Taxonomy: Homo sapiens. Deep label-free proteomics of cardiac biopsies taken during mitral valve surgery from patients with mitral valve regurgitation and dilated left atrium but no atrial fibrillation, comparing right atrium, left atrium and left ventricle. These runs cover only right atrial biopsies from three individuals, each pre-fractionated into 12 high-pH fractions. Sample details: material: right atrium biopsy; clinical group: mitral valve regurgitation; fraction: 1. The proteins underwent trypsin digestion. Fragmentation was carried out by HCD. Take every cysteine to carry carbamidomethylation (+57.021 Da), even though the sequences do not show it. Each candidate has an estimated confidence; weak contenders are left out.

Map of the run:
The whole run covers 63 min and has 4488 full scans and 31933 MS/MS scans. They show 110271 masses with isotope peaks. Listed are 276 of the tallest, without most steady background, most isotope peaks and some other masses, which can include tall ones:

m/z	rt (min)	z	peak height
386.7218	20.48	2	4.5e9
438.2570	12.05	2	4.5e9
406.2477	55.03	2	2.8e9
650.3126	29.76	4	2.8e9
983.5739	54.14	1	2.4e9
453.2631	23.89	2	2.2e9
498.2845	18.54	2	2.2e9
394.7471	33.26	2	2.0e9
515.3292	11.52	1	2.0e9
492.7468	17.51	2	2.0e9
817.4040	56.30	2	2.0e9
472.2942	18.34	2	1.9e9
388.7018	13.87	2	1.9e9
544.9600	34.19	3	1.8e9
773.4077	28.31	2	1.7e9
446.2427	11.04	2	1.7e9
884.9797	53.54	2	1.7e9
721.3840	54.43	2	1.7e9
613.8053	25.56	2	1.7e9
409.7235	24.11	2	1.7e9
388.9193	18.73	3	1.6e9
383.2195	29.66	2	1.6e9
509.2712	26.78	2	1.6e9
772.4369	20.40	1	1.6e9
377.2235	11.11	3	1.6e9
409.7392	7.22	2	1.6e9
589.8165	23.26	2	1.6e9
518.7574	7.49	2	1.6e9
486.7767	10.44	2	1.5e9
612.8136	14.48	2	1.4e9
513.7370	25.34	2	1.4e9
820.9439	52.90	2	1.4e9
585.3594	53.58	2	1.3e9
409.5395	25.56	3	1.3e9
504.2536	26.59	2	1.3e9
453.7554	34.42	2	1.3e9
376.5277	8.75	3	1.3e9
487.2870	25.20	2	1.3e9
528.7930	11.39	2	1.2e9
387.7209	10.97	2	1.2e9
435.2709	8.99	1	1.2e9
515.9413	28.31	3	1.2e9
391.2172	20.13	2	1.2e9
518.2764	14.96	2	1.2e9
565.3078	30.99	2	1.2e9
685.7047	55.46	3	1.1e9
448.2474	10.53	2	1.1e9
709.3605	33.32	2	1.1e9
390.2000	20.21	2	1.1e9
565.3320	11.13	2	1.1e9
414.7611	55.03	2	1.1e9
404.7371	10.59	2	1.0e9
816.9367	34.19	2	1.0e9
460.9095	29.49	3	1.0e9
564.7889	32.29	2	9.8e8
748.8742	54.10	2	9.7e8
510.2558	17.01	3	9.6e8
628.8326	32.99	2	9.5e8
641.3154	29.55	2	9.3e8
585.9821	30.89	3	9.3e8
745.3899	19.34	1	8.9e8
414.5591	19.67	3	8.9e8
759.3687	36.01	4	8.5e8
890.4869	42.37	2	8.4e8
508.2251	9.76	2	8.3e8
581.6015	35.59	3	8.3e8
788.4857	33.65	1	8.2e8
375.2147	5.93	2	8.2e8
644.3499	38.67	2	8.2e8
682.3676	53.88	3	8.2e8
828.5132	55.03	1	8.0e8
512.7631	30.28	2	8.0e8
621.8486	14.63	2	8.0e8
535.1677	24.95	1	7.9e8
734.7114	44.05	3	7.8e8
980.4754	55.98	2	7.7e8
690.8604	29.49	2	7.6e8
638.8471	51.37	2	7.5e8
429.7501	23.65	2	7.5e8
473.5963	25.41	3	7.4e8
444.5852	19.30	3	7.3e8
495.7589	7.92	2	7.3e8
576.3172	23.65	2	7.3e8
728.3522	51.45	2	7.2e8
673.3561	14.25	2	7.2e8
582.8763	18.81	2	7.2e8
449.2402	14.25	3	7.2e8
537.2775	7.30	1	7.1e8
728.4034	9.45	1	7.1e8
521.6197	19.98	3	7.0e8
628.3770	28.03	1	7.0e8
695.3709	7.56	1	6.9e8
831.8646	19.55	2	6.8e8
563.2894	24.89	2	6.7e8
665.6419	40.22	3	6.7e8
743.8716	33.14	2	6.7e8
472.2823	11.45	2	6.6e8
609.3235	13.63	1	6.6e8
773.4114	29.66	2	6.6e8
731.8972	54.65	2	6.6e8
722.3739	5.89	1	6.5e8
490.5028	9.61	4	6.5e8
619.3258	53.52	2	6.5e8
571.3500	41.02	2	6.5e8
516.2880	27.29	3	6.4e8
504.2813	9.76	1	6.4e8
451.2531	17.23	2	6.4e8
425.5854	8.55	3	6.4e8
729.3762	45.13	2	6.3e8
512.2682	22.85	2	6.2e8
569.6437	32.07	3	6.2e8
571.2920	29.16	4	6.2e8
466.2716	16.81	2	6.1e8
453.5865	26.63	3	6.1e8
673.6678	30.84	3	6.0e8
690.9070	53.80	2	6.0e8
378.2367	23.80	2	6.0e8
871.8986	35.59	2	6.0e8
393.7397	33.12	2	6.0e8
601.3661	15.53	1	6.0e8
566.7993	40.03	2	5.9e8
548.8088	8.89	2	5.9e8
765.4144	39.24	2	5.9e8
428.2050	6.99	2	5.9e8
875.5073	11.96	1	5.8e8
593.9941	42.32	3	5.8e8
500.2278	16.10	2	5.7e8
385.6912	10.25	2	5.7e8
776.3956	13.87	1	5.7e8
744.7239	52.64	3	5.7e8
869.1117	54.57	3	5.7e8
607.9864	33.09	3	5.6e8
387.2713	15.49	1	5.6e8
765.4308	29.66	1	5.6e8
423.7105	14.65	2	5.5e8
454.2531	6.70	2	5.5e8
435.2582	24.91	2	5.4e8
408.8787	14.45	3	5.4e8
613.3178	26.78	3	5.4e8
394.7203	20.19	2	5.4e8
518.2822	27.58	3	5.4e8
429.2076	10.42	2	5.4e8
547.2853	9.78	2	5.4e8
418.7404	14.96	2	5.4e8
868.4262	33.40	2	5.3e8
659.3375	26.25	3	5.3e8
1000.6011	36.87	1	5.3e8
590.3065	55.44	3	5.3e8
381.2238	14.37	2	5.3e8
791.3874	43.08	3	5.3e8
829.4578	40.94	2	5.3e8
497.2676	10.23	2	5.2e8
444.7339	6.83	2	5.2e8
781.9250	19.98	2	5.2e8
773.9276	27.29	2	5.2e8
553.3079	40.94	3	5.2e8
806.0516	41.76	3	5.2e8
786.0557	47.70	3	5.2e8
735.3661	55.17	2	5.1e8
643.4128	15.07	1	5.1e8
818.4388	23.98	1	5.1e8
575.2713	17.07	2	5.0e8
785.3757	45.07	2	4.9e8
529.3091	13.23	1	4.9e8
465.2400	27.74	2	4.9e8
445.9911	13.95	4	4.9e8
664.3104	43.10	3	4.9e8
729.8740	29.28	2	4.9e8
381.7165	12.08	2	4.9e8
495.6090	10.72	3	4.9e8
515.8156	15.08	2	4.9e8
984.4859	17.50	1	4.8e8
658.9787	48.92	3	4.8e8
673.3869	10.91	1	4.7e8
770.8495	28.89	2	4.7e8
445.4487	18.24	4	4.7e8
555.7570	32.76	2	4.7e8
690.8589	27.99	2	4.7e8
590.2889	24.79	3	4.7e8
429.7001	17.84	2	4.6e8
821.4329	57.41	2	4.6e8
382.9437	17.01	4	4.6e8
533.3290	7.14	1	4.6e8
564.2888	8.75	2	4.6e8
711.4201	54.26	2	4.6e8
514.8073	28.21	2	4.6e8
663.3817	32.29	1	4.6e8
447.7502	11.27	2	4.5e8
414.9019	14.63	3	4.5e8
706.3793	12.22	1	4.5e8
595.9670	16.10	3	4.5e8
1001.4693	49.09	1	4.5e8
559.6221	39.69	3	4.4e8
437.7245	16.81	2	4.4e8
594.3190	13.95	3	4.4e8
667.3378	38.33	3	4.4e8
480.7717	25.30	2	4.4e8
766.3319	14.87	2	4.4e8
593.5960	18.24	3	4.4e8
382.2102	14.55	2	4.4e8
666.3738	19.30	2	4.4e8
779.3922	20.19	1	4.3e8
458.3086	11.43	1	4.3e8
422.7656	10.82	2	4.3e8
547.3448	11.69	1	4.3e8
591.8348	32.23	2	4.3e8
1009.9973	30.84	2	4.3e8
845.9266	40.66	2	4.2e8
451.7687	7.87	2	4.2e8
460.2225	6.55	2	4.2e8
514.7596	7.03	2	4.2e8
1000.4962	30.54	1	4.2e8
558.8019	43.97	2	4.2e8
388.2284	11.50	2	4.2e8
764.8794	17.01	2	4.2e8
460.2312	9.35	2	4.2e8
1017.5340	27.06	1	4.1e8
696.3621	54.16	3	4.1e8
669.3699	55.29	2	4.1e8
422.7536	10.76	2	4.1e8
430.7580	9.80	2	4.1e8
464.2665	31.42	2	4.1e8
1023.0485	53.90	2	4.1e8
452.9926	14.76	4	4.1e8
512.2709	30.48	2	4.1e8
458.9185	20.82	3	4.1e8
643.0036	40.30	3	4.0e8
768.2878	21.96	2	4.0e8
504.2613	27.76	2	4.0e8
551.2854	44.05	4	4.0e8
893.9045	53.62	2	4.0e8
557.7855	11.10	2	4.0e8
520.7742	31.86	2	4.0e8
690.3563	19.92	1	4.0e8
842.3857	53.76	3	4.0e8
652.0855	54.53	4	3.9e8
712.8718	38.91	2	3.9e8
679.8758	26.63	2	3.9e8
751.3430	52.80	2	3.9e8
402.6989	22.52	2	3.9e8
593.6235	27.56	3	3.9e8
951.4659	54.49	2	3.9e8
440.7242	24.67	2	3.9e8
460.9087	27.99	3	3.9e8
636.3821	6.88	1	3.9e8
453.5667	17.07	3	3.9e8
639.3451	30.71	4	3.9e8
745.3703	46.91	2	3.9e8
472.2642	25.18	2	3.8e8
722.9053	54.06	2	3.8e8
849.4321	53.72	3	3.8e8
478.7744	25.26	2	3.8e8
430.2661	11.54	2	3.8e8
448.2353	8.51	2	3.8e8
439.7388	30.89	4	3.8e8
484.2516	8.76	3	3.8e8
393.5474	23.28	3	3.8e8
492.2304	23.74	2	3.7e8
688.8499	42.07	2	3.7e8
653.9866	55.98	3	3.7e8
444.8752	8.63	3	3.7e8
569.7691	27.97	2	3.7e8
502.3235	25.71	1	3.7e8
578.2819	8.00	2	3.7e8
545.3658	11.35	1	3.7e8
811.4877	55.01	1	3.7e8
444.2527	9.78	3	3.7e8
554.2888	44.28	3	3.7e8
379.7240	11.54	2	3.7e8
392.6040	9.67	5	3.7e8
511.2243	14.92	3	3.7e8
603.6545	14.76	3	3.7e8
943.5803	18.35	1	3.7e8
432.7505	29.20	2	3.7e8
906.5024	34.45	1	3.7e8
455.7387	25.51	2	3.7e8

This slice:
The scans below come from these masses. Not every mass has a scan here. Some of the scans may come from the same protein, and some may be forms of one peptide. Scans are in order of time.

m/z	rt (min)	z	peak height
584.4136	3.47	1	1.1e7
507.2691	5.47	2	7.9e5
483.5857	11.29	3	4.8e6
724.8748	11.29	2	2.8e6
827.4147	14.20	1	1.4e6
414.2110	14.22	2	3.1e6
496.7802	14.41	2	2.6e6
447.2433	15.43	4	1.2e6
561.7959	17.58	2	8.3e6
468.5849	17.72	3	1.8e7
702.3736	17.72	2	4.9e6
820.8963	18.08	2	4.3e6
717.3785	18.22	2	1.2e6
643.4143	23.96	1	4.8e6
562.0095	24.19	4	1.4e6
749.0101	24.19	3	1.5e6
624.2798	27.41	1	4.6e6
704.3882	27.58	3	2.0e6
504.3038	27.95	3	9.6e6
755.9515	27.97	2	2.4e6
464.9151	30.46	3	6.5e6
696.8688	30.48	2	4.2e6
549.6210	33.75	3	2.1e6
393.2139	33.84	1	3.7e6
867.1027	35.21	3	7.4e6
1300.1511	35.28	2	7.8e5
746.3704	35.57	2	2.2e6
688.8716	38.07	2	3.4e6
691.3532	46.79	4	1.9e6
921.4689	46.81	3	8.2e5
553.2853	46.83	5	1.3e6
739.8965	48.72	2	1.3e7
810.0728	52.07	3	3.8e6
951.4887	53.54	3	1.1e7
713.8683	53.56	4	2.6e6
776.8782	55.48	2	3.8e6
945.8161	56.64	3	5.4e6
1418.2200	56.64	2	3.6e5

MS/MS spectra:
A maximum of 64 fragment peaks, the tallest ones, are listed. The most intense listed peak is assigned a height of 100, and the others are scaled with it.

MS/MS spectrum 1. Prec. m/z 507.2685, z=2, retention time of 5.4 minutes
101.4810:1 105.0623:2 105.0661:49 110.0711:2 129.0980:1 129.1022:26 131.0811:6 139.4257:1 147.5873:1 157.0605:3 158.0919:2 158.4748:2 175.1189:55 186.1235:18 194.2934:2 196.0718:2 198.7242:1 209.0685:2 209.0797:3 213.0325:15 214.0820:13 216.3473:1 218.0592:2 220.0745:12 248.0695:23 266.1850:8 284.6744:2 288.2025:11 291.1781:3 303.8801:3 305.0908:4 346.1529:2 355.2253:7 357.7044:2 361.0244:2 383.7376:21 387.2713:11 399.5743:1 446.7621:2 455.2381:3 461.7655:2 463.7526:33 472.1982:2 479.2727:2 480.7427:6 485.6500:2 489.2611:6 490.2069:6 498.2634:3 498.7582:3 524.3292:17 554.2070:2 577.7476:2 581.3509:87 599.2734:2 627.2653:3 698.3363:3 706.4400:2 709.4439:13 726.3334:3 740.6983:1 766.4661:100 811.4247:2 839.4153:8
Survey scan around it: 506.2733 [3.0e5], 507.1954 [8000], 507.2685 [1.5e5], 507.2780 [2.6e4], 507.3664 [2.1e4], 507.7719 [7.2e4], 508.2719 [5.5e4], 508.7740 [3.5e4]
Possible identities:
* SCGKGHVIR (confident, 99%)
Protein: Spondin-1 (SPON1, Q9HCB6)
What each peak is: 766.47 y7 | 581.35 y5 | 175.12 y1 | 463.75 y8++ | 248.07 b2 | 383.74 y7++ | 186.12 internal-GK | 524.33 y4 | 709.44 y6 | 220.07 a2 | 288.20 y2 | 387.27 y3 | 839.42 b8 | 355.23 y6++ | 490.21 b5 | 305.09 b3 | 455.24 y8-NH3++ | 498.26 p-H2O++ | 627.27 b6 | 726.33 b7 | 698.34 a7 | 291.18 y5++ | 498.76 p-NH3++ | 110.07 imm H | 158.09 y1-NH3 | 599.27 a6 | 218.06 internal-CG | 811.42 a8 | 346.15 internal-CGK | 472.20 b5-H2O

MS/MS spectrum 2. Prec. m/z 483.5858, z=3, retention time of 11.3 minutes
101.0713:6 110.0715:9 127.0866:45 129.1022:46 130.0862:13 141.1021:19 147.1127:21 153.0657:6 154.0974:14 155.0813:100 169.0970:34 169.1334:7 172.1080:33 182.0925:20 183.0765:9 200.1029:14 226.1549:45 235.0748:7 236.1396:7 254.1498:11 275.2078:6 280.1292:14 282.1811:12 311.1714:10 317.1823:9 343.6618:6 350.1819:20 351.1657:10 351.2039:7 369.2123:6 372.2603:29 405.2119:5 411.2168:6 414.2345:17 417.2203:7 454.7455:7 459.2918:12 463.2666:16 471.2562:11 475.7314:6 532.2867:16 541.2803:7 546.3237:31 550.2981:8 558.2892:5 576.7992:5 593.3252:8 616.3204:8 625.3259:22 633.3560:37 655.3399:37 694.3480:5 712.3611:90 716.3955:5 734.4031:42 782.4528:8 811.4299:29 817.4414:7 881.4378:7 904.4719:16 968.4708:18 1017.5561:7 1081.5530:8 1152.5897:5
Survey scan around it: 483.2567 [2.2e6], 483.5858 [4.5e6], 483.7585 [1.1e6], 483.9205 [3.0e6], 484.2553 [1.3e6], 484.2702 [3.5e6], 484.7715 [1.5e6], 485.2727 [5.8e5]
Possible identities:
* QAPALSM[+15.9949]TSSSPKK (confident, 99%)
Protein: Nascent polypeptide-associated complex subunit alpha, muscle-specific form (NACA, E9PAV3)
What each peak is: 129.10 y1-H2O | 226.15 internal-PK | 734.40 y7 | 633.36 y6 | 169.10 internal-AP | 172.11 a2 | 546.32 y5 | 372.26 y3 | 625.33 y12++ | 147.11 y1 | 182.09 b2-H2O | 350.18 b4-H2O | 141.10 internal-AP-CO | 968.47 y9 | 463.27 b5-H2O | 904.47 y9-CH4SO | 200.10 b2 | 280.13 b3-NH3 | 130.09 y1-NH3 | 459.29 y4 | 282.18 internal-PAL | 351.17 b4-NH3 | 183.08 b2-NH3 | 317.18 y6++ | 550.30 b6-H2O | 593.33 y12-CH4SO++ | 1081.55 y10 | 1017.56 y10-CH4SO | 881.44 y8 | 817.44 y8-CH4SO | 417.22 y12+++ | 235.07 internal-SM[+15.9949] | 541.28 y10++ | 475.73 y9-H2O++ | 275.21 y2 | 369.21 internal-PALS | 101.07 a1 | 1152.59 y11 | 716.40 y7-H2O | 576.80 y11++

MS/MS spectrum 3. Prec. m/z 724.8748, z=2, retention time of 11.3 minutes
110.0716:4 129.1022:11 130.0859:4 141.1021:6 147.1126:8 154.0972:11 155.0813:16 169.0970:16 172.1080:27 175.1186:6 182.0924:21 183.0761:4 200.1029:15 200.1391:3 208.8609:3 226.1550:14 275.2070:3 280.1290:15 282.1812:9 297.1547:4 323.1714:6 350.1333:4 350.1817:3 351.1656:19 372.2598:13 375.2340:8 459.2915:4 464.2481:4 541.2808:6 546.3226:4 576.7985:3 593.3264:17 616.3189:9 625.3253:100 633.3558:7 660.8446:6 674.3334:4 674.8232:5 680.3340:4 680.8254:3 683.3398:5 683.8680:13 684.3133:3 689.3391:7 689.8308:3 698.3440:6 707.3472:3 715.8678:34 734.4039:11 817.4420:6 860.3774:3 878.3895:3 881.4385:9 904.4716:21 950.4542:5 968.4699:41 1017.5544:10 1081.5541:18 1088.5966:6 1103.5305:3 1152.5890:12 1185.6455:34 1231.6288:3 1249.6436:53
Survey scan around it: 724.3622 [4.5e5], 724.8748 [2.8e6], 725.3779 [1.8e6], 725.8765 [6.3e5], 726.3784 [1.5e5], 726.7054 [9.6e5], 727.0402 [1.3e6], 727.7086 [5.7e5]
The same neutral mass as scan 2, at another charge and at about the same time. Shared peaks include scan 2's y7, y8, y9, y10, y10++, y11, y11++ and y12++.
Possible identities:
* QAPALSM[+15.9949]TSSSPKK (confident, 99%)
Protein: Nascent polypeptide-associated complex subunit alpha, muscle-specific form (NACA, E9PAV3)
What each peak is: 625.33 y12++ | 1249.64 y12 | 968.47 y9 | 715.87 p-H2O++ | 1185.65 y12-CH4SO | 172.11 a2 | 182.09 b2-H2O | 904.47 y9-CH4SO | 351.17 b4-NH3 | 1081.55 y10 | 593.33 y12-CH4SO++ | 169.10 internal-AP | 200.10 b2 | 280.13 b3-NH3 | 226.16 internal-PK | 372.26 y3 | 1152.59 y11 | 129.10 y1-H2O | 734.40 y7 | 1017.55 y10-CH4SO | 881.44 y8 | 282.18 internal-PAL | 147.11 y1 | 633.36 y6 | 660.84 y13++ | 141.10 internal-AP-CO | 817.44 y8-CH4SO | 1088.60 y11-CH4SO | 541.28 y10++ | 950.45 y9-H2O | 459.29 y4 | 464.25 b5-NH3 | 546.32 y5 | 297.15 b3 | 130.09 y1-NH3 | 183.08 b2-NH3 | 350.18 b4-H2O | 576.80 y11++ | 275.21 y2 | 1231.63 y12-H2O

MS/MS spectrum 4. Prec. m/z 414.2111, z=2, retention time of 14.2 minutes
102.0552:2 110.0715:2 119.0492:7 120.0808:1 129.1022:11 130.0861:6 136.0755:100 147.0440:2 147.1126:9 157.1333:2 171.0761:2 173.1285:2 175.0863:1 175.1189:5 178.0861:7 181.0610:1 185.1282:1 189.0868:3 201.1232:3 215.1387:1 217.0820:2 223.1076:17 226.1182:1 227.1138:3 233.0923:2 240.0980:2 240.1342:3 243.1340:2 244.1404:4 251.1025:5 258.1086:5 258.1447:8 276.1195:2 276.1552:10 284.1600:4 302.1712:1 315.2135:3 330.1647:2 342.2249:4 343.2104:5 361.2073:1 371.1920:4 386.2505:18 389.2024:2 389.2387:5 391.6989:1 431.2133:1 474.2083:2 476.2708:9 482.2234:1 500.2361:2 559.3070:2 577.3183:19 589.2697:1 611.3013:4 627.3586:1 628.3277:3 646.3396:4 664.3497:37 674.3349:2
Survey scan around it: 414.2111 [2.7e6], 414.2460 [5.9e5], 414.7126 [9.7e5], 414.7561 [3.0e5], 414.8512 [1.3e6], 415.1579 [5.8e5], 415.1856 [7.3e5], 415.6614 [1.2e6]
Possible identities:
* YSTSLEK (confident, 99%)
Protein: Spliceosome associated factor 3, U4/U6 recycling protein (SART3, Q15020)
What each peak is: 136.08 imm Y | 664.35 y6 | 577.32 y5 | 223.11 a2 | 129.10 y1-H2O | 276.16 y2 | 476.27 y4 | 147.11 y1 | 258.14 y2-H2O | 130.09 y1-NH3 | 389.24 y3 | 251.10 b2 | 258.11 internal-STS-H2O | 284.16 internal-TSL-H2O | 646.34 y6-H2O | 189.09 internal-ST | 201.12 internal-SL | 276.12 internal-STS | 173.13 internal-SL-CO | 102.06 imm E | 233.09 b2-H2O | 243.13 internal-LE | 389.20 internal-STSL | 171.08 internal-ST-H2O | 559.31 y5-H2O | 330.16 internal-SLE | 431.21 internal-TSLE | 302.17 internal-TSL | 215.14 internal-LE-CO

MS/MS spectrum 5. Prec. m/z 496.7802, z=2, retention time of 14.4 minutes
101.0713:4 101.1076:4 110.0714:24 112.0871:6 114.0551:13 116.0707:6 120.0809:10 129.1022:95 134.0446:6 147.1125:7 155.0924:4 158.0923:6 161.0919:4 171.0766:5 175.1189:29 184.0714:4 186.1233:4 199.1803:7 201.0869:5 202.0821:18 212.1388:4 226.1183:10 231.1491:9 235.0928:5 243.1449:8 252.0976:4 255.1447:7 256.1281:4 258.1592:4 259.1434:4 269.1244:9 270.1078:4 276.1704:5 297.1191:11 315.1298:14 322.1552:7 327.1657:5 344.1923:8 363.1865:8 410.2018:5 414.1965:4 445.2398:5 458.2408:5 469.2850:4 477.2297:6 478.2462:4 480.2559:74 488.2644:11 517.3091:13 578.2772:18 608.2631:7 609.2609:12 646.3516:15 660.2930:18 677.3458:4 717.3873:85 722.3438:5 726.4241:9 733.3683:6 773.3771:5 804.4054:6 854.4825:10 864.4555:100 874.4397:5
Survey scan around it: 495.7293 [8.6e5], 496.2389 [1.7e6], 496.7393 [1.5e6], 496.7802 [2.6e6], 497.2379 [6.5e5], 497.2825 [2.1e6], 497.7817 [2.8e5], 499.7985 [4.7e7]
Possible identities:
* KFAEQTLR (probable, 90%)
What each peak is: 864.46 y7 | 717.39 y6 | 175.12 y1 | 646.35 y5 | 517.31 y4 | 488.26 p-NH3++ | 120.08 imm F | 112.09 imm R-NH3 | 158.09 y1-NH3 | 458.24 b4-H2O | 276.17 b2 | 101.07 imm Q | 258.16 b2-H2O | 101.11 a1 | 259.14 b2-NH3

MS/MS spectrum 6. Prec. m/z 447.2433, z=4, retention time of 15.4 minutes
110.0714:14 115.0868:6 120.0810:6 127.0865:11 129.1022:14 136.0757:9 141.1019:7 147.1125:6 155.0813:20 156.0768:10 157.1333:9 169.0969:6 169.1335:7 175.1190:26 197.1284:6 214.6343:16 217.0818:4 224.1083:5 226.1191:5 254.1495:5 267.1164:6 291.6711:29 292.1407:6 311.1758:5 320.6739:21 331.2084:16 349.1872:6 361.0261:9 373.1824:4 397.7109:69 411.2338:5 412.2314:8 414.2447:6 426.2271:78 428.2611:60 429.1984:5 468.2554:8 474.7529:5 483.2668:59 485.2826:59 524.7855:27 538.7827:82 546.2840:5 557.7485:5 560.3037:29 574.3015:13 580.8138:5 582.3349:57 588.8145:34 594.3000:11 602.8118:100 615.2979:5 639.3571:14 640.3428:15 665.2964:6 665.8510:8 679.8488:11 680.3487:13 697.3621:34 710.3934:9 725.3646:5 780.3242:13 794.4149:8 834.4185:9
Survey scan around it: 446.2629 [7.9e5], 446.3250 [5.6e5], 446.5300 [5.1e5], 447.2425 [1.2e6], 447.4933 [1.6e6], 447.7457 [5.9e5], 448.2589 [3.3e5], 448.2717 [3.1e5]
Possible identities:
* SERPRAPGPQAGPGPGVR (confident, 99%)
Protein: Wolframin (WFS1, O76024)
What each peak is: 602.81 b12++ | 538.78 b10++ | 426.23 b8++ | 428.26 y4 | 485.28 y5 | 582.33 y6 | 291.67 y6++ | 175.12 y1 | 155.08 internal-PG | 331.21 y3 | 214.63 y4++ | 639.36 y7 | 680.35 b6-NH3 | 574.30 b11++ | 679.85 b14++ | 127.09 internal-PG-CO | 594.30 b12-NH3++ | 834.42 b8-NH3 | 710.39 y8 | 468.26 y10++ | 141.10 internal-AP-CO | 349.19 b6++ | 169.10 internal-AP | 226.12 internal-PQ | 474.75 b9++ | 411.23 y4-NH3 | 580.81 y13++ | 254.15 internal-PGV | 217.08 b2 | 373.18 b3

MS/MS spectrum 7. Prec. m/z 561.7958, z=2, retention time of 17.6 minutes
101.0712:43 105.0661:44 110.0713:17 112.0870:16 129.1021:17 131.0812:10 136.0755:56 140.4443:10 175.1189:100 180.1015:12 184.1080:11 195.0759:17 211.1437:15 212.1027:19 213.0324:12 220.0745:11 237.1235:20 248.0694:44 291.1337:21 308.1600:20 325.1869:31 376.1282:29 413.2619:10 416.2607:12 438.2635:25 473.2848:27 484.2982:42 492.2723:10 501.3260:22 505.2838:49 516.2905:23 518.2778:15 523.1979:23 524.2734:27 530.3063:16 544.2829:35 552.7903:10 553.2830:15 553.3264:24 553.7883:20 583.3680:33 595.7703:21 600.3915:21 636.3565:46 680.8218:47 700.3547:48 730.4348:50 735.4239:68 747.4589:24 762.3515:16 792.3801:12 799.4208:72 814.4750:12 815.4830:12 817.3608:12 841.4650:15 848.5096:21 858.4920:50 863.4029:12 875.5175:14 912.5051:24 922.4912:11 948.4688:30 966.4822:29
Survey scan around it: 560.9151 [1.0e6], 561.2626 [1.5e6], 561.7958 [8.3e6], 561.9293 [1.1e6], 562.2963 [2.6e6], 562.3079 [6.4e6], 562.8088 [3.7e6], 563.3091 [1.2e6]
Possible identities:
* SCQFVAVRR (confident, 99%)
Protein: Bifunctional glutamate/proline--tRNA ligase (EPRS1, P07814)
What each peak is: 175.12 y1 | 730.43 y6-NH3 | 858.49 y7-NH3 | 248.07 b2 | 101.07 imm Q | 484.30 y4-NH3 | 583.37 y5-NH3 | 948.47 b8 | 376.13 b3 | 438.26 y7++ | 747.46 y6 | 523.20 b4 | 501.33 y4 | 600.39 y5 | 553.79 p-NH3++ isotope | 112.09 imm R-NH3 | 553.28 p-NH3++ | 518.28 y8++ | 875.52 y7 | 220.07 a2 | 413.26 y3-NH3 | 552.79 p-H2O++

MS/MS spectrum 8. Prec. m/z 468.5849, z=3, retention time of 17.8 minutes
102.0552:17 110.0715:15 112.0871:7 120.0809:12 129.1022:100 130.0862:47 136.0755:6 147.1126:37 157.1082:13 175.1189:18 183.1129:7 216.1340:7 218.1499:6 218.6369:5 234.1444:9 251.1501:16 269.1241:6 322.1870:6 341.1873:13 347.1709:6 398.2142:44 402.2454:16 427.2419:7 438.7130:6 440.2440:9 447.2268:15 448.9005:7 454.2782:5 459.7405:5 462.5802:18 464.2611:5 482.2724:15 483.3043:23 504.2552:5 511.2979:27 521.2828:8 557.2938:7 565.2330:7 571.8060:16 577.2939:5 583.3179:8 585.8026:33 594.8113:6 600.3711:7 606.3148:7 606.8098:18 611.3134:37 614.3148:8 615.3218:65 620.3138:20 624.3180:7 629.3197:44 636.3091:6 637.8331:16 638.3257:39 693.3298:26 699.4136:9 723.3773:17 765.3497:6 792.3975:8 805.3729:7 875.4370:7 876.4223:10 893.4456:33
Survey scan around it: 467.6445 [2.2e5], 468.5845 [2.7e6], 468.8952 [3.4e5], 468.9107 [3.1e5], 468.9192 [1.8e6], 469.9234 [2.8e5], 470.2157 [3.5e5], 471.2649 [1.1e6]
Possible identities:
* RPSGIPDRFSGSK (confident, 99%)
Protein: Immunoglobulin lambda variable 1-51 (IGLV1-51, P01701)
What each peak is: 129.10 y1-H2O | 615.32 y12-H2O++ | 130.09 y1-NH3 | 398.21 b4 | 629.32 b12++ | 147.11 y1 | 893.45 y8 | 585.80 b11++ | 511.30 b5 | 483.30 a5 | 620.31 b12-H2O++ | 462.58 p-H2O+++ | 723.38 b7 | 447.23 y8++ | 482.27 internal-IPDR | 120.08 imm F | 876.42 y8-NH3 | 440.24 b8++ | 234.14 y2 | 112.09 imm R-NH3 | 875.44 y8-H2O | 557.29 b10++ | 624.32 y12++ | 216.13 y2-H2O | 438.71 y8-NH3++ | 577.29 b11-NH3++

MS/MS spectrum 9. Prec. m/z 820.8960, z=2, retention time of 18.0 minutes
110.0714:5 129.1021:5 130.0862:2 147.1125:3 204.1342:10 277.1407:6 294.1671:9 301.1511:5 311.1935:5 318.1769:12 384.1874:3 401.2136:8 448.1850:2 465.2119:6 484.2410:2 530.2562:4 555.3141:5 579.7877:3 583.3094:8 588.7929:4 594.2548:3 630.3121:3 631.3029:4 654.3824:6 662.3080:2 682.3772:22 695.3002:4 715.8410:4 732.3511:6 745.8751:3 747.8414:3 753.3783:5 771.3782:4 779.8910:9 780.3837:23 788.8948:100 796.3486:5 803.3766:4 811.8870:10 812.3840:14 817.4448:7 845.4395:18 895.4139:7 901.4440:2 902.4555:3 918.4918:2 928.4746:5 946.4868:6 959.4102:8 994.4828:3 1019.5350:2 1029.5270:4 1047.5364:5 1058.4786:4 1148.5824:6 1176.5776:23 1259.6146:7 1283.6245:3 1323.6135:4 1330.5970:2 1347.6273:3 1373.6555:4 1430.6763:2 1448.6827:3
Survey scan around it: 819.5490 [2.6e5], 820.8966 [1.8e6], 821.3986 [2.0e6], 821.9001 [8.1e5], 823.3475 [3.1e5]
Possible identities: not identified

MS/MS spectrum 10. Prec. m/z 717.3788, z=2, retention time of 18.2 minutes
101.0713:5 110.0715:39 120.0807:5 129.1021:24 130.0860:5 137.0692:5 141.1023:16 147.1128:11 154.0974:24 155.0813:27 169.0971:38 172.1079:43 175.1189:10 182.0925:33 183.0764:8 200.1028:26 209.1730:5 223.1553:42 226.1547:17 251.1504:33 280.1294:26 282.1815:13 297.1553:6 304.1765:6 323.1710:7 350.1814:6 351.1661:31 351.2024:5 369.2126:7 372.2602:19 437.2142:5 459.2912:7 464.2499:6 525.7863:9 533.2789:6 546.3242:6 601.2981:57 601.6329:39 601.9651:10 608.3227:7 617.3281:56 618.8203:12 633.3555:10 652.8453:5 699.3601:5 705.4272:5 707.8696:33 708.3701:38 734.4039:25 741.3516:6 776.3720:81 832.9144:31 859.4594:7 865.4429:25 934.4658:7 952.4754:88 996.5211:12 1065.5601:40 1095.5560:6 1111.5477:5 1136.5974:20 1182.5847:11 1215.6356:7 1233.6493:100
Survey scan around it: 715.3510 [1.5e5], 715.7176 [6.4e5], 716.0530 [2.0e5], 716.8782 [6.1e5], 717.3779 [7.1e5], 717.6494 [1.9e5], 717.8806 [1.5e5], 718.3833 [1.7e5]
Possible identities:
* QAPALSMTSSSPKK picked at isotope +1 (confident, 99%)
Protein: Nascent polypeptide-associated complex subunit alpha, muscle-specific form (NACA, E9PAV3)
What each peak is: 1233.65 y12 | 952.48 y9 | 601.30 internal-PALSMT | 617.33 y12++ | 172.11 a2 | 1065.56 y10 | 708.37 p-H2O++ isotope | 169.10 internal-AP | 182.09 b2-H2O | 707.87 p-H2O++ | 351.17 b4-NH3 | 200.10 b2 | 280.13 b3-NH3 | 865.44 y8 | 734.40 y7 | 129.10 y1-H2O | 1136.60 y11 | 372.26 y3 | 226.15 internal-PK | 141.10 internal-AP-CO | 282.18 internal-PAL | 147.11 y1 | 633.36 y6 | 183.08 b2-NH3 | 459.29 y4 | 1215.64 y12-H2O | 608.32 y12-H2O++ | 934.47 y9-H2O | 369.21 internal-PALS | 350.18 b4-H2O | 297.16 b3 | 464.25 b5-NH3 | 546.32 y5 | 533.28 y10++ | 130.09 y1-NH3 | 101.07 a1 | 652.85 y13++

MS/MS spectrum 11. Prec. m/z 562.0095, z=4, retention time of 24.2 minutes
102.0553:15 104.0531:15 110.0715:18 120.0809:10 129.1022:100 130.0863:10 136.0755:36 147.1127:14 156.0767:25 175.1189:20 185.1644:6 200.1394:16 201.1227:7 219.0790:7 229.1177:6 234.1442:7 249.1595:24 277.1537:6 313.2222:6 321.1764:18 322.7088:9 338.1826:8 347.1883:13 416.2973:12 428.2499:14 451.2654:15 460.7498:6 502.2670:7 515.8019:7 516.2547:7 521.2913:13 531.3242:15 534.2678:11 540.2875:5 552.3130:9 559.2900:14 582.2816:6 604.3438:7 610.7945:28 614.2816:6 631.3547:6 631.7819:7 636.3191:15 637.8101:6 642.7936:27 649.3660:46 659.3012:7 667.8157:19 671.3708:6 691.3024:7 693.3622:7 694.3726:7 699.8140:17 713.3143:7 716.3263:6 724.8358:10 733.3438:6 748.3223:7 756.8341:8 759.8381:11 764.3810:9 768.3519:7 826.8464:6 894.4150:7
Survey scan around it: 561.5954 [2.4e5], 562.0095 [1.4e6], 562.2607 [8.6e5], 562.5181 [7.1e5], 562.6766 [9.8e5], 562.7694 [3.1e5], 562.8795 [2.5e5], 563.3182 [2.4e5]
Possible identities:
* AKIDMSSNNGCM[+15.9949]RDPTLYR (confident, 99%)
Protein: Bifunctional glutamate/proline--tRNA ligase (EPRS1, P07814)
What each peak is: 649.37 y5 | 136.08 imm Y | 610.79 y10-CH4SO++ | 642.79 y10++ | 175.12 y1 | 667.82 y11-CH4SO++ | 699.81 y11++ | 200.14 b2 | 451.27 y3 | 104.05 imm M | 428.25 b4 | 559.29 b5 | 534.27 y8++ | 724.84 y12-CH4SO++ | 552.31 y4 | 338.18 y2 | 756.83 y12++ | 691.30 y11-NH3++ | 502.27 y8-CH4SO++ | 748.32 y12-NH3++ | 716.33 b7-NH3 | 631.35 y5-H2O | 614.28 y9++ | 460.75 y7++ | 582.28 y9-CH4SO++ | 313.22 b3

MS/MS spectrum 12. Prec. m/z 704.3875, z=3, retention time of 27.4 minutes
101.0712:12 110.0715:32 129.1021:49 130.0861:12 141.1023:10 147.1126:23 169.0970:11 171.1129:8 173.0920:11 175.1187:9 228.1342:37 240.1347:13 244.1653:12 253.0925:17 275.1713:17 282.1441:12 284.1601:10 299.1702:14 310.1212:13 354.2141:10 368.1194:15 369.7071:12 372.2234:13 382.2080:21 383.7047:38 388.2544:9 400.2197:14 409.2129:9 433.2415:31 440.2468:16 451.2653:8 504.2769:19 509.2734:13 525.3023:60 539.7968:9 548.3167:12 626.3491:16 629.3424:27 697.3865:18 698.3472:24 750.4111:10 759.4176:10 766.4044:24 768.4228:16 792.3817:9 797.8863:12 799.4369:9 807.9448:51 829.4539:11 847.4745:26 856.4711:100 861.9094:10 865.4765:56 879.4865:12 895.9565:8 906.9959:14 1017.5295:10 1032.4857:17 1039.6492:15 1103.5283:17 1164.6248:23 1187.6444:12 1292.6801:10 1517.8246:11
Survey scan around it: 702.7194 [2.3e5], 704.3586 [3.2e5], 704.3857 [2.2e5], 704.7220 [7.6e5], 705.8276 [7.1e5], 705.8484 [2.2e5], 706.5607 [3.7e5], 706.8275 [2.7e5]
Possible identities:
* GGLATPPPKGAPTTPAATPPSPK (confident, 99%)
Protein: Nascent polypeptide-associated complex subunit alpha, muscle-specific form (NACA, E9PAV3)
What each peak is: 856.47 y18++ | 525.30 y5 | 865.48 y9 | 807.94 y17++ | 129.10 y1-H2O | 228.13 b3 | 433.24 y9++ | 1164.62 y12 | 147.11 y1 | 382.21 b5-H2O | 697.39 y7 | 626.35 y6 | 768.42 y8 | 400.22 b5 | 299.17 b4 | 907.00 y19++ | 372.22 a5 | 240.13 internal-PAA | 548.32 internal-PPPKGA | 282.14 internal-PPS | 130.09 y1-NH3 | 244.17 y2 | 169.10 internal-AP | 1517.82 y16 | 173.09 internal-AT | 750.41 y8-H2O | 354.21 internal-PKGA | 141.10 internal-AP-CO | 1292.68 y14 | 759.42 y16++ | 799.44 y17-NH3++ | 451.27 internal-PPKGA | 171.11 internal-GL

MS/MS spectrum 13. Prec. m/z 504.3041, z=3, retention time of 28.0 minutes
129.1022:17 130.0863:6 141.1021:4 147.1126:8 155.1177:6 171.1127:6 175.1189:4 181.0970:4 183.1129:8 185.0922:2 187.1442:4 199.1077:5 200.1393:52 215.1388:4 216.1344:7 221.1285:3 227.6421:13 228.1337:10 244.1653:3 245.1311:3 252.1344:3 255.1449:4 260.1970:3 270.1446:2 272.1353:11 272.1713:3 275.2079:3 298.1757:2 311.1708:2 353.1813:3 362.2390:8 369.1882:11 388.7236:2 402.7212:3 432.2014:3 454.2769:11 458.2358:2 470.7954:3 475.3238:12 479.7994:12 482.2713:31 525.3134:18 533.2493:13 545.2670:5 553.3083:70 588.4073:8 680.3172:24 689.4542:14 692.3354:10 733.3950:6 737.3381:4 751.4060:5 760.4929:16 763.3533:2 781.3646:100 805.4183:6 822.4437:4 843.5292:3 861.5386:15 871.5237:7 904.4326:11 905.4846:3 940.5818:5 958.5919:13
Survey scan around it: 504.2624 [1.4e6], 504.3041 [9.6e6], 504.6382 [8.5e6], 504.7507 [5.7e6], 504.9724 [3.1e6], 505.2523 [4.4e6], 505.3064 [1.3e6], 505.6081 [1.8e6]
Possible identities:
* RDPIAPTATLLSKK (confident, 99%)
Protein: Nascent polypeptide-associated complex subunit alpha, muscle-specific form (NACA, E9PAV3)
What each peak is: 553.31 b5 | 482.27 b4 | 525.31 a5 | 129.10 y1-H2O | 760.49 y7 | 861.54 y8 | 689.45 y6 | 958.59 y9 | 479.80 y9++ | 475.32 y4 | 454.28 a4 | 369.19 b3 | 272.14 b2 | 588.41 y5 | 362.24 y3 | 147.11 y1 | 216.13 internal-SK | 805.42 b8-NH3 | 171.11 internal-PT-CO | 130.09 y1-NH3 | 733.40 b7-H2O | 751.41 b7 | 940.58 y9-H2O | 199.11 internal-PT | 181.10 internal-PT-H2O | 215.14 internal-TL | 822.44 b8 | 187.14 internal-TL-CO | 905.48 b9-H2O | 252.13 internal-APT-H2O | 275.21 y2 | 843.53 y8-H2O | 470.80 y9-H2O++ | 402.72 b8-H2O++ | 270.14 internal-APT
Likely also present: NITFTCPR (2+, m/z 504.75): 175.12 y1 | 228.13 b2 | 272.17 y2 | 432.20 y3 | 533.25 y4 | 680.32 y5 | 781.36 y6

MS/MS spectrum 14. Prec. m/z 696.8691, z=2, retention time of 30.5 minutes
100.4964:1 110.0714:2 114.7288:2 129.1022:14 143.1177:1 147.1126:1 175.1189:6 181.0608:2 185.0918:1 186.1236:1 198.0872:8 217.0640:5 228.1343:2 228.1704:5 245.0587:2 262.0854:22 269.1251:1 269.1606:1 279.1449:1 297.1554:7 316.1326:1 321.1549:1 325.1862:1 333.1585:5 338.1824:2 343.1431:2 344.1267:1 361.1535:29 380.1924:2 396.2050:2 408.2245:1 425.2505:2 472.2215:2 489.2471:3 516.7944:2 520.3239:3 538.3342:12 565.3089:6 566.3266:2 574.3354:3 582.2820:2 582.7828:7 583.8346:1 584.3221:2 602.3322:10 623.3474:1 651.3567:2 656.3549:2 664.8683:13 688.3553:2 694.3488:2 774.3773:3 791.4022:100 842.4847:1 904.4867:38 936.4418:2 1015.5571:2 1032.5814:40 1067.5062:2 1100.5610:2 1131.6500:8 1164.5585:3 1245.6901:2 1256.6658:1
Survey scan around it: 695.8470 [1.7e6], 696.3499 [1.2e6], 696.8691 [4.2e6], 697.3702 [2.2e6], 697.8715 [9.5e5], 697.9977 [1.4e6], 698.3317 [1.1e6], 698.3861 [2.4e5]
Possible identities:
* M[+15.9949]NVKIPENIYR (confident, 99%)
Protein: Leucine-rich PPR motif-containing protein, mitochondrial (LRPPRC, P42704)
What each peak is: 791.40 y6 | 1032.58 y8 | 904.49 y7 | 361.15 b3 | 262.09 b2 | 664.87 p-CH4SO++ | 538.33 b5-CH4SO | 602.33 b5 | 1131.65 y9 | 198.09 b2-CH4SO | 297.16 b3-CH4SO | 175.12 y1 | 565.31 y4 | 228.17 internal-VK | 333.16 a3 | 774.38 y6-NH3 | 489.25 b4 | 574.34 a5 | 228.13 internal-NI | 584.32 b5-H2O | 472.22 b4-NH3 | 245.06 b2-NH3 | 516.79 y8++ | 1245.69 y10 | 425.25 b4-CH4SO | 566.33 y9++ | 688.36 p-NH3++ | 396.21 y6++ | 694.35 y5 | 1015.56 y8-NH3 | 338.18 y2 | 343.14 b3-H2O | 623.35 y10++ | 344.13 b3-NH3 | 321.15 y2-NH3

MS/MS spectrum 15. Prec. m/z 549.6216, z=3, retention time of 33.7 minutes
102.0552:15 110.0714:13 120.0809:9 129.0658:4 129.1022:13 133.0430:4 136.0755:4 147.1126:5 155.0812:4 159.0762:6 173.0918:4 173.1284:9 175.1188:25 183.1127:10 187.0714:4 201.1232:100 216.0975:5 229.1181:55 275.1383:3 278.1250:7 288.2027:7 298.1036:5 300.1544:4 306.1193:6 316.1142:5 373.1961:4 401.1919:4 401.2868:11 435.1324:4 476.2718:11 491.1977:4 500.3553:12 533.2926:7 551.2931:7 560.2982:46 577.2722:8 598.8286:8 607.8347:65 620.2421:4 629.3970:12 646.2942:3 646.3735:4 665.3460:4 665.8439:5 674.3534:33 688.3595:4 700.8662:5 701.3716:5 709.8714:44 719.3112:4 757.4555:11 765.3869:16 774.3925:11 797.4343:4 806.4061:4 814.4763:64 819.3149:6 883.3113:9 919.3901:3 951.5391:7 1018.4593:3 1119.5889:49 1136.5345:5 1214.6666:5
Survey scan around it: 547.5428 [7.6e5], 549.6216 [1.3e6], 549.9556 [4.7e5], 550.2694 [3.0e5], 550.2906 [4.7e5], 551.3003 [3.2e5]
Possible identities: no peptide assigned

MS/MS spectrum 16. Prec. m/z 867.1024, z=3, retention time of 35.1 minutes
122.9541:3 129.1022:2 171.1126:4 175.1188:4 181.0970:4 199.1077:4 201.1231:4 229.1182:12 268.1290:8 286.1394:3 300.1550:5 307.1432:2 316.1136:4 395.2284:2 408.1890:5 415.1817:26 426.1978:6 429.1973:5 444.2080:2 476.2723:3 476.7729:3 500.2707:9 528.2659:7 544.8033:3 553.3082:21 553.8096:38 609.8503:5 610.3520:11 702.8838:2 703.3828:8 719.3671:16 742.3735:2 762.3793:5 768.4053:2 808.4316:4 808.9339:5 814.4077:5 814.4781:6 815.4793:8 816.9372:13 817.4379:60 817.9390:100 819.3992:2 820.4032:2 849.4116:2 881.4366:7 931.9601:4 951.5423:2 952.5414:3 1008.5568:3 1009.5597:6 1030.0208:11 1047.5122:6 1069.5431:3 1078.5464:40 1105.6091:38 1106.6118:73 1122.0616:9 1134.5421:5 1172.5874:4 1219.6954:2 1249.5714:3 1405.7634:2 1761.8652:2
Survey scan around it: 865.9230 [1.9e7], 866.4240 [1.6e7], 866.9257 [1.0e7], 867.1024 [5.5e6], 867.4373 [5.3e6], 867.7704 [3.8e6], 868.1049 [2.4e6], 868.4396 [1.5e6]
Possible identities:
* GTPTSPPVTPSSLKDSPTSPASVTCK (confident, 99%)
Protein: Nascent polypeptide-associated complex subunit alpha, muscle-specific form (NACA, E9PAV3)
What each peak is: 1078.55 y21++ | 719.37 b8-H2O | 1030.02 y20++ | 1122.06 y22++ | 881.44 y17++ | 426.20 b5-H2O | 1047.51 y10 | 408.19 y3 | 762.38 y7 | 814.41 y24+++ | 1134.54 y11 | 931.96 y18++ | 1172.59 y23++ | 1249.57 y12 | 1069.54 y21-H2O++ | 1761.87 y17 | 444.21 b5 | 129.10 y1-H2O | 307.14 y2 | 849.41 y8

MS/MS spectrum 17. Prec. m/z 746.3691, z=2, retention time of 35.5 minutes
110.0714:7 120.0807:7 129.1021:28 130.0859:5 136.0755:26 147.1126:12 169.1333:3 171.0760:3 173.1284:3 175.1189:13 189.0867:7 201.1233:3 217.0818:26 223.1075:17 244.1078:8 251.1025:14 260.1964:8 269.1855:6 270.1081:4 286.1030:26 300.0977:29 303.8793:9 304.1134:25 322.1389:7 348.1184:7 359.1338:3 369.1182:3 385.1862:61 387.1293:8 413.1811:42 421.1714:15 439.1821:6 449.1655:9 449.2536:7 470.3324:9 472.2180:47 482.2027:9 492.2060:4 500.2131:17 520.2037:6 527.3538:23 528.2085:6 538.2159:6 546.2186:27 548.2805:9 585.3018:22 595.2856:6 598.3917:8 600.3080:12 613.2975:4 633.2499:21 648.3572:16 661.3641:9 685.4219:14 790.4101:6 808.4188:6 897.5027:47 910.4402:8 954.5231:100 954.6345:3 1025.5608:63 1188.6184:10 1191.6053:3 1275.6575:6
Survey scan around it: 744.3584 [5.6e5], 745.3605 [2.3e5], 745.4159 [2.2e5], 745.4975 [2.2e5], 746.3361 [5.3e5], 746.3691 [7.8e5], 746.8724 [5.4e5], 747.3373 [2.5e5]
Possible identities:
* TDSYAGPDSAGPLLK (confident, 99%)
Protein: Nascent polypeptide-associated complex subunit alpha, muscle-specific form (NACA, E9PAV3)
What each peak is: 954.52 y10 | 1025.56 y11 | 897.50 y9 | 129.10 y1-H2O | 217.08 b2 | 286.10 b3-H2O | 136.08 imm Y | 304.11 b3 | 527.35 y5 | 223.11 internal-SY-CO | 251.10 internal-SY | 685.42 y7 | 147.11 y1 | 1188.62 y12 | 470.33 y4 | 449.17 b4-H2O | 260.20 y2 | 598.39 y6 | 322.14 internal-SYA | 449.25 y9++ | 189.09 a2 | 1275.66 y13 | 538.22 b5 | 520.20 b5-H2O | 130.09 y1-NH3 | 270.11 internal-GPD

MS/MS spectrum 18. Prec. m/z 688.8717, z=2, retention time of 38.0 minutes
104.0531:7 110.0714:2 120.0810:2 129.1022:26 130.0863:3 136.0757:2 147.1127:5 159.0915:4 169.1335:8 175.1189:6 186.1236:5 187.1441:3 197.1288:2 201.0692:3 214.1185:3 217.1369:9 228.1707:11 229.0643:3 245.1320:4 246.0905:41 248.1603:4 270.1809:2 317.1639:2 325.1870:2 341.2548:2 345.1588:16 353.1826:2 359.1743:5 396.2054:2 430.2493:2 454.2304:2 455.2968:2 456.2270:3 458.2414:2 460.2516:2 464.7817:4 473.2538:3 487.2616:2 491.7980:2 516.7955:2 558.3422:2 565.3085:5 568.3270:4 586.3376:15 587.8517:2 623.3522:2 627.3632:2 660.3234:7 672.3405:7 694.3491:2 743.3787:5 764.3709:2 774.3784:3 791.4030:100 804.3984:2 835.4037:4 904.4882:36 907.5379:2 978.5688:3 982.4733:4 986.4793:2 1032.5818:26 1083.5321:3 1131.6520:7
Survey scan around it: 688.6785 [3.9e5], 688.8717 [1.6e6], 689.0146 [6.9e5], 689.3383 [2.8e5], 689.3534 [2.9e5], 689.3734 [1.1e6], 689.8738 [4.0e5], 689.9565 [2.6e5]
Compared with scan 14, this peptide measures about 15.99 Da lighter. Shared peaks include scan 14's y5, y6, y6++, y7, y8, y8++, y9 and y10++. Shifted by that mass: that scan's b2 to 246.09, b3 to 345.16, b4 to 473.25, b5 to 586.34.
Possible identities:
* MNVKIPENIYR (confident, 99%)
Protein: Leucine-rich PPR motif-containing protein, mitochondrial (LRPPRC, P42704)
What each peak is: 791.40 y6 | 246.09 b2 | 904.49 y7 | 1032.58 y8 | 345.16 b3 | 586.34 b5 | 228.17 internal-VK | 104.05 imm M | 1131.65 y9 | 175.12 y1 | 565.31 y4 | 186.12 internal-NV-CO | 568.33 b5-H2O | 456.23 b4-NH3 | 229.06 b2-NH3 | 214.12 internal-NV | 473.25 b4 | 774.38 y6-NH3 | 396.21 y6++ | 558.34 a5 | 516.80 y8++ | 341.25 internal-VKI | 317.16 a3 | 623.35 y10++ | 454.23 internal-IPEN | 455.30 internal-NVKI | 136.08 imm Y | 694.35 y5
Likely also present: GAVEAAHQAFPGWAGQSPGAR (3+, m/z 689.00): 487.26 y5 | 672.34 y7 | 743.38 y8 | 764.37 b8 | 835.40 b9 | 982.47 b10 | 986.48 y10 | 1083.53 y11

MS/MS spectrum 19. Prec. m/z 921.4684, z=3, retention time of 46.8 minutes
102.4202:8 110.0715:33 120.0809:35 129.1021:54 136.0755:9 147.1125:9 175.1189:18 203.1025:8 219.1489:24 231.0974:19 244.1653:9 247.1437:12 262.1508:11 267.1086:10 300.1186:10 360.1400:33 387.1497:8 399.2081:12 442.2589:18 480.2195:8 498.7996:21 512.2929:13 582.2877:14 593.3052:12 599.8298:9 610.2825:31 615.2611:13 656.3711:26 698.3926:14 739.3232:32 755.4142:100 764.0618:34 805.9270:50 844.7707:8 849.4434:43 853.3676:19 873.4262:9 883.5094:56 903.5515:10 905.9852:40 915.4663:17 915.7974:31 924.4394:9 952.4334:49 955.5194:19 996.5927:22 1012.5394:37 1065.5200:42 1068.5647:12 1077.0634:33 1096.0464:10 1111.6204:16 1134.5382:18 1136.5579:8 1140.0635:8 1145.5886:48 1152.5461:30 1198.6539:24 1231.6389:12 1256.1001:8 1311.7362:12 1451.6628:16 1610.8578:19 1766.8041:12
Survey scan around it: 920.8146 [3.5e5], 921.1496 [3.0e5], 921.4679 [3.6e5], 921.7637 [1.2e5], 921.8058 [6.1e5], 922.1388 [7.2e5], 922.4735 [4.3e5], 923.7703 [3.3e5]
Possible identities:
* TEEIHENVISPSDLSDIKGSVLHSR (confident, 99%)
Protein: Alpha-2-macroglobulin receptor-associated protein (LRPAP1, P30533)
What each peak is: 755.41 y7 | 883.51 y8 | 805.93 y15++ | 952.43 b8 | 1145.59 y21++ | 849.44 y16++ | 1065.52 b9 | 905.99 y17++ | 1012.54 y19++ | 1077.06 y20++ | 360.14 b3 | 110.07 imm H | 739.32 b6 | 915.80 p-NH3+++ | 610.28 b5 | 1152.55 b10 | 656.37 y12++ | 1198.65 y11 | 996.59 y9 | 498.80 y9++ | 853.37 b7 | 231.10 b2 | 955.52 y18++ | 1610.86 y15 | 175.12 y1 | 442.26 y8++ | 1134.54 b10-H2O | 915.47 p-H2O+++ | 1111.62 y10 | 1451.66 b13 | 582.29 a5 | 698.39 y6 | 512.29 y4 | 615.26 internal-PSDLSD | 1311.74 y12 | 1766.80 b16 | 399.21 y3 | 262.15 y2 | 300.12 internal-PSD | 267.11 internal-HE | 599.83 y11++ | 924.44 a8 | 387.15 internal-SPSD | 844.77 y23+++ | 480.22 internal-HENV | 203.10 a2

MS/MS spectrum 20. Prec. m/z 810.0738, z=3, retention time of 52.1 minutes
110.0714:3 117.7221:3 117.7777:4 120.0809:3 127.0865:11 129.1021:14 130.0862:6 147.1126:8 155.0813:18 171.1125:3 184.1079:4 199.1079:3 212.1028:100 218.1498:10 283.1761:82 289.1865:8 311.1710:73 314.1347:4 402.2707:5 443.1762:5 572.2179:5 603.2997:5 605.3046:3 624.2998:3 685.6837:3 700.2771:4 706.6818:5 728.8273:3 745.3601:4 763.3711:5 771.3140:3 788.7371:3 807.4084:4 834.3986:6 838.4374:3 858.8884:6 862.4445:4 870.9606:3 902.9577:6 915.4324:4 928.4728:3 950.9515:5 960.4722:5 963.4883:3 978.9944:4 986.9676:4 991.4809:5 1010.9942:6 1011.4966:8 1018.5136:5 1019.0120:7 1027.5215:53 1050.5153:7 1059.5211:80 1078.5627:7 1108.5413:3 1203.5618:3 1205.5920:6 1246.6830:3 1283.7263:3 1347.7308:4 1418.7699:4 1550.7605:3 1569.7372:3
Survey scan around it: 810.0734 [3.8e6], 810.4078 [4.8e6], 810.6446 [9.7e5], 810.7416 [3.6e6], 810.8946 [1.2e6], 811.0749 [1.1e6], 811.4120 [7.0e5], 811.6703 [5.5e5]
Possible identities: not identified

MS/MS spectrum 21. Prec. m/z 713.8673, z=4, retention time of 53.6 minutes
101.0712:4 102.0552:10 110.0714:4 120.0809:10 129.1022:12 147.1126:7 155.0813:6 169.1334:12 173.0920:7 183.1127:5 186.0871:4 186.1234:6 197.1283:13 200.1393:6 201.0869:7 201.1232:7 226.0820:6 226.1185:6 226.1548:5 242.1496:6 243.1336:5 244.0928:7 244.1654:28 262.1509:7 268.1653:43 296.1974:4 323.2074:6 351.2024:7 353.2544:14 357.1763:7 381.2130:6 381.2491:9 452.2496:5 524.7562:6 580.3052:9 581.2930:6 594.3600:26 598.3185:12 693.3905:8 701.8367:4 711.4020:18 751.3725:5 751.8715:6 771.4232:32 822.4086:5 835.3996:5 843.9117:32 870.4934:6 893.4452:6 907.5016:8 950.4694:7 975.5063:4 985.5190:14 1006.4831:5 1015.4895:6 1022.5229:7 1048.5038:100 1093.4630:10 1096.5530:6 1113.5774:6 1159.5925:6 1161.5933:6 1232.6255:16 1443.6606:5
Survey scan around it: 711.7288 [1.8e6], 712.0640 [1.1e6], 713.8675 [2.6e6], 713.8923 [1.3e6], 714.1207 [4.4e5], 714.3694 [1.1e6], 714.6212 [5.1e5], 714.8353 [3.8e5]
Possible identities:
* QVAVAELLENVGQVNEHDGGAQPGPVPK (probable, 90%)
Protein: Wolframin (WFS1, O76024)
What each peak is: 843.91 y17++ | 244.17 y2 | 594.36 y6 | 711.40 b7 | 129.10 y1-H2O | 598.32 b6 | 102.06 imm E | 907.50 y10 | 693.39 b7-H2O | 147.11 y1 | 357.18 internal-LEN | 950.47 y19++ | 1022.52 y11 | 351.20 internal-PGPV | 581.29 b6-NH3 | 893.45 y18++ | 1159.59 y12 | 381.21 b4-NH3 | 200.14 a2 | 242.15 internal-AVA | 751.87 y15++ isotope | 751.37 y15++ | 226.15 y2-H2O | 1006.48 y20-NH3++ | 835.40 y17-NH3++ | 452.25 b5-NH3 | 701.84 y14++ | 186.09 internal-GGA | 101.07 a1 | 110.07 imm H

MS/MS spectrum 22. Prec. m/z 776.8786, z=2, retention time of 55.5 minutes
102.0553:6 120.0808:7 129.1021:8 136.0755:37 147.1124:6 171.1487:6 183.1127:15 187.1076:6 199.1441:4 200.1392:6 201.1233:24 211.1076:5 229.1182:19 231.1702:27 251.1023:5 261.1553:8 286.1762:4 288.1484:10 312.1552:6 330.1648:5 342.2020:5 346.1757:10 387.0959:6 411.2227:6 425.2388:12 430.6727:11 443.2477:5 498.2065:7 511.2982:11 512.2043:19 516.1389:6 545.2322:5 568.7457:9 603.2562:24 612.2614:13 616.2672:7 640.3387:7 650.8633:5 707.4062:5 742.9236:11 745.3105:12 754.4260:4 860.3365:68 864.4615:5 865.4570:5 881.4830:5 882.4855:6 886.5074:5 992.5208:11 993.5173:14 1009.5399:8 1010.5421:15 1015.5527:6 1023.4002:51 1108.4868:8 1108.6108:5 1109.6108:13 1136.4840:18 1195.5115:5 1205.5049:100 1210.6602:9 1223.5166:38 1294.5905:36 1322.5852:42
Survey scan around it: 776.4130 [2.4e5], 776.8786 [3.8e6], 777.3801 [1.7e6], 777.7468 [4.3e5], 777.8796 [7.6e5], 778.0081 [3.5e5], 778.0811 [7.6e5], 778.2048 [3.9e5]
Possible identities: none found

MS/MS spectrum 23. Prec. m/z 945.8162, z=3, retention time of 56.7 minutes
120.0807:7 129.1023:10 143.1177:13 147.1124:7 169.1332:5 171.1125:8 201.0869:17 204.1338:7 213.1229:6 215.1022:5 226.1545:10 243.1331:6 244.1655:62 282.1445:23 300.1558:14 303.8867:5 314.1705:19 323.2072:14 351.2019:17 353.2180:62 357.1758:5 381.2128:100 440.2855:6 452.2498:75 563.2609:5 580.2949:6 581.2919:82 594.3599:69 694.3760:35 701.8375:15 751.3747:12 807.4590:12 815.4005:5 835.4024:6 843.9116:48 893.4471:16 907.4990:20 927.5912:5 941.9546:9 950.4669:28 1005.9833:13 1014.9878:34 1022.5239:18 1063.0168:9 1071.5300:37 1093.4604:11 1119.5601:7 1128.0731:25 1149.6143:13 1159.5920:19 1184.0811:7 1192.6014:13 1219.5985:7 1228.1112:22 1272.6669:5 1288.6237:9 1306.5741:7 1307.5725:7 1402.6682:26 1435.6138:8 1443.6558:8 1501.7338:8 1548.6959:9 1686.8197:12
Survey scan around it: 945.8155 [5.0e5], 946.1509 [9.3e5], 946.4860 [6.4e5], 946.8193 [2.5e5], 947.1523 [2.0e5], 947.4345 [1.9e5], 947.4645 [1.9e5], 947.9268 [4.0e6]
Relative to scan 21, the neutral mass is about 17.01 Da lighter. Recurring here: that scan's y10, y11, y12, y14++, y15++, y17++, y18++ and y19++. Shifted by that mass: that scan's b6 to 581.29, b7 to 694.38.
Possible identities:
* [-17.0265]-QVAVAELLENVGQVNEHDGGAQPGPVPK (confident, 99%)
Protein: Wolframin (WFS1, O76024)
What each peak is: 381.21 b4 | 581.29 b6 | 452.25 b5 | 594.36 y6 | 244.17 y2 | 353.22 a4 | 843.91 y17++ | 1071.53 y21++ | 694.38 b7 | 1014.99 y20++ | 950.47 y19++ | 1402.67 y14 | 1128.07 y22++ | 282.14 b3 | 1228.11 y24++ | 907.50 y10 | 1159.59 y12 | 314.17 internal-AEL | 1022.52 y11 | 201.09 internal-AE | 351.20 internal-PGPV | 893.45 y18++ | 701.84 y14++ | 300.16 internal-VAE | 1192.60 y23++ | 1005.98 y20-H2O++ | 143.12 internal-VA-CO | 1149.61 b11 | 1686.82 y17 | 807.46 b8 | 751.37 y15++ | 129.10 y1-H2O | 226.15 y2-H2O | 1063.02 y21-NH3++ | 941.95 y19-NH3++ | 1288.62 y13 | 171.11 internal-VA | 1501.73 y15 | 147.11 y1 | 1119.56 y22-NH3++ | 1184.08 y23-NH3++ | 1219.60 y24-NH3++ | 580.29 y12++ | 440.29 y4 | 835.40 y17-NH3++ | 243.13 internal-EL | 357.18 internal-LEN | 815.40 y16++

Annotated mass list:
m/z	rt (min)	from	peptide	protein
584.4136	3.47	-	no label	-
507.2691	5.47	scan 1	SCGKGHVIR	SPON1
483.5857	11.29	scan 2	QAPALSM[+15.9949]TSSSPKK	NACA
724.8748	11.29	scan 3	QAPALSM[+15.9949]TSSSPKK	NACA
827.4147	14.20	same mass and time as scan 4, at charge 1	YSTSLEK	SART3
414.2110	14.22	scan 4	YSTSLEK	SART3
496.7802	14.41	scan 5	KFAEQTLR	-
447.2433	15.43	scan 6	SERPRAPGPQAGPGPGVR	WFS1
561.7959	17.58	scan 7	SCQFVAVRR	EPRS1
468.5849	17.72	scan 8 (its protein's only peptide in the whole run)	RPSGIPDRFSGSK	IGLV1-51 (rests on one peptide)
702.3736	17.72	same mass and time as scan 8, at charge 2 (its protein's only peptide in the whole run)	RPSGIPDRFSGSK	IGLV1-51 (rests on one peptide)
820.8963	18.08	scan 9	no label	-
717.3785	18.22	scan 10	QAPALSMTSSSPKK picked at isotope +1	NACA
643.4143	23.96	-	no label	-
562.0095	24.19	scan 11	AKIDMSSNNGCM[+15.9949]RDPTLYR	EPRS1
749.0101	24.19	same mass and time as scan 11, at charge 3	AKIDMSSNNGCM[+15.9949]RDPTLYR	EPRS1
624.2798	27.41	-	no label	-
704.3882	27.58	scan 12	GGLATPPPKGAPTTPAATPPSPK	NACA
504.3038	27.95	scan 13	RDPIAPTATLLSKK	NACA
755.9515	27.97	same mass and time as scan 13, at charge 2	RDPIAPTATLLSKK	NACA
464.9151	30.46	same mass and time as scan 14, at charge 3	M[+15.9949]NVKIPENIYR	LRPPRC
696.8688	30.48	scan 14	M[+15.9949]NVKIPENIYR	LRPPRC
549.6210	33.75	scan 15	no label	-
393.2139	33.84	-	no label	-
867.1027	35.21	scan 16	GTPTSPPVTPSSLKDSPTSPASVTCK	NACA
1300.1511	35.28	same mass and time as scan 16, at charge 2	GTPTSPPVTPSSLKDSPTSPASVTCK	NACA
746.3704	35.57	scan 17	TDSYAGPDSAGPLLK	NACA
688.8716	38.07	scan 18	MNVKIPENIYR	LRPPRC
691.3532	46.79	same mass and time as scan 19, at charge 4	TEEIHENVISPSDLSDIKGSVLHSR	LRPAP1
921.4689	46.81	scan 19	TEEIHENVISPSDLSDIKGSVLHSR	LRPAP1
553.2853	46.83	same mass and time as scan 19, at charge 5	TEEIHENVISPSDLSDIKGSVLHSR	LRPAP1
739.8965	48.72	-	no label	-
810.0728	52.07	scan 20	no label	-
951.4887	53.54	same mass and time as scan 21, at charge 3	QVAVAELLENVGQVNEHDGGAQPGPVPK	WFS1
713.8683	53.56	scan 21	QVAVAELLENVGQVNEHDGGAQPGPVPK	WFS1
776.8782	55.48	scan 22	no label	-
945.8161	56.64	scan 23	[-17.0265]-QVAVAELLENVGQVNEHDGGAQPGPVPK	WFS1
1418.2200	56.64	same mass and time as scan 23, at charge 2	[-17.0265]-QVAVAELLENVGQVNEHDGGAQPGPVPK	WFS1

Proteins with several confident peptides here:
- Scans 2, 3, 10, 12, 13, 16 and 17: 5 peptides of Nascent polypeptide-associated complex subunit alpha, muscle-specific form (NACA, E9PAV3). These scans cover residues 623-637, 907-920, 1138-1160, 1524-1537 and 1635-1660 of its 2078 residues.
- Scans 6, 21 and 23: 2 peptides of Wolframin (WFS1, O76024). These scans cover residues 38-55 and 194-221 of its 890 residues.
- Scans 7 and 11: 2 peptides of Bifunctional glutamate/proline--tRNA ligase (EPRS1, P07814). These scans cover residues 340-358 and 1376-1384 of its 1512 residues.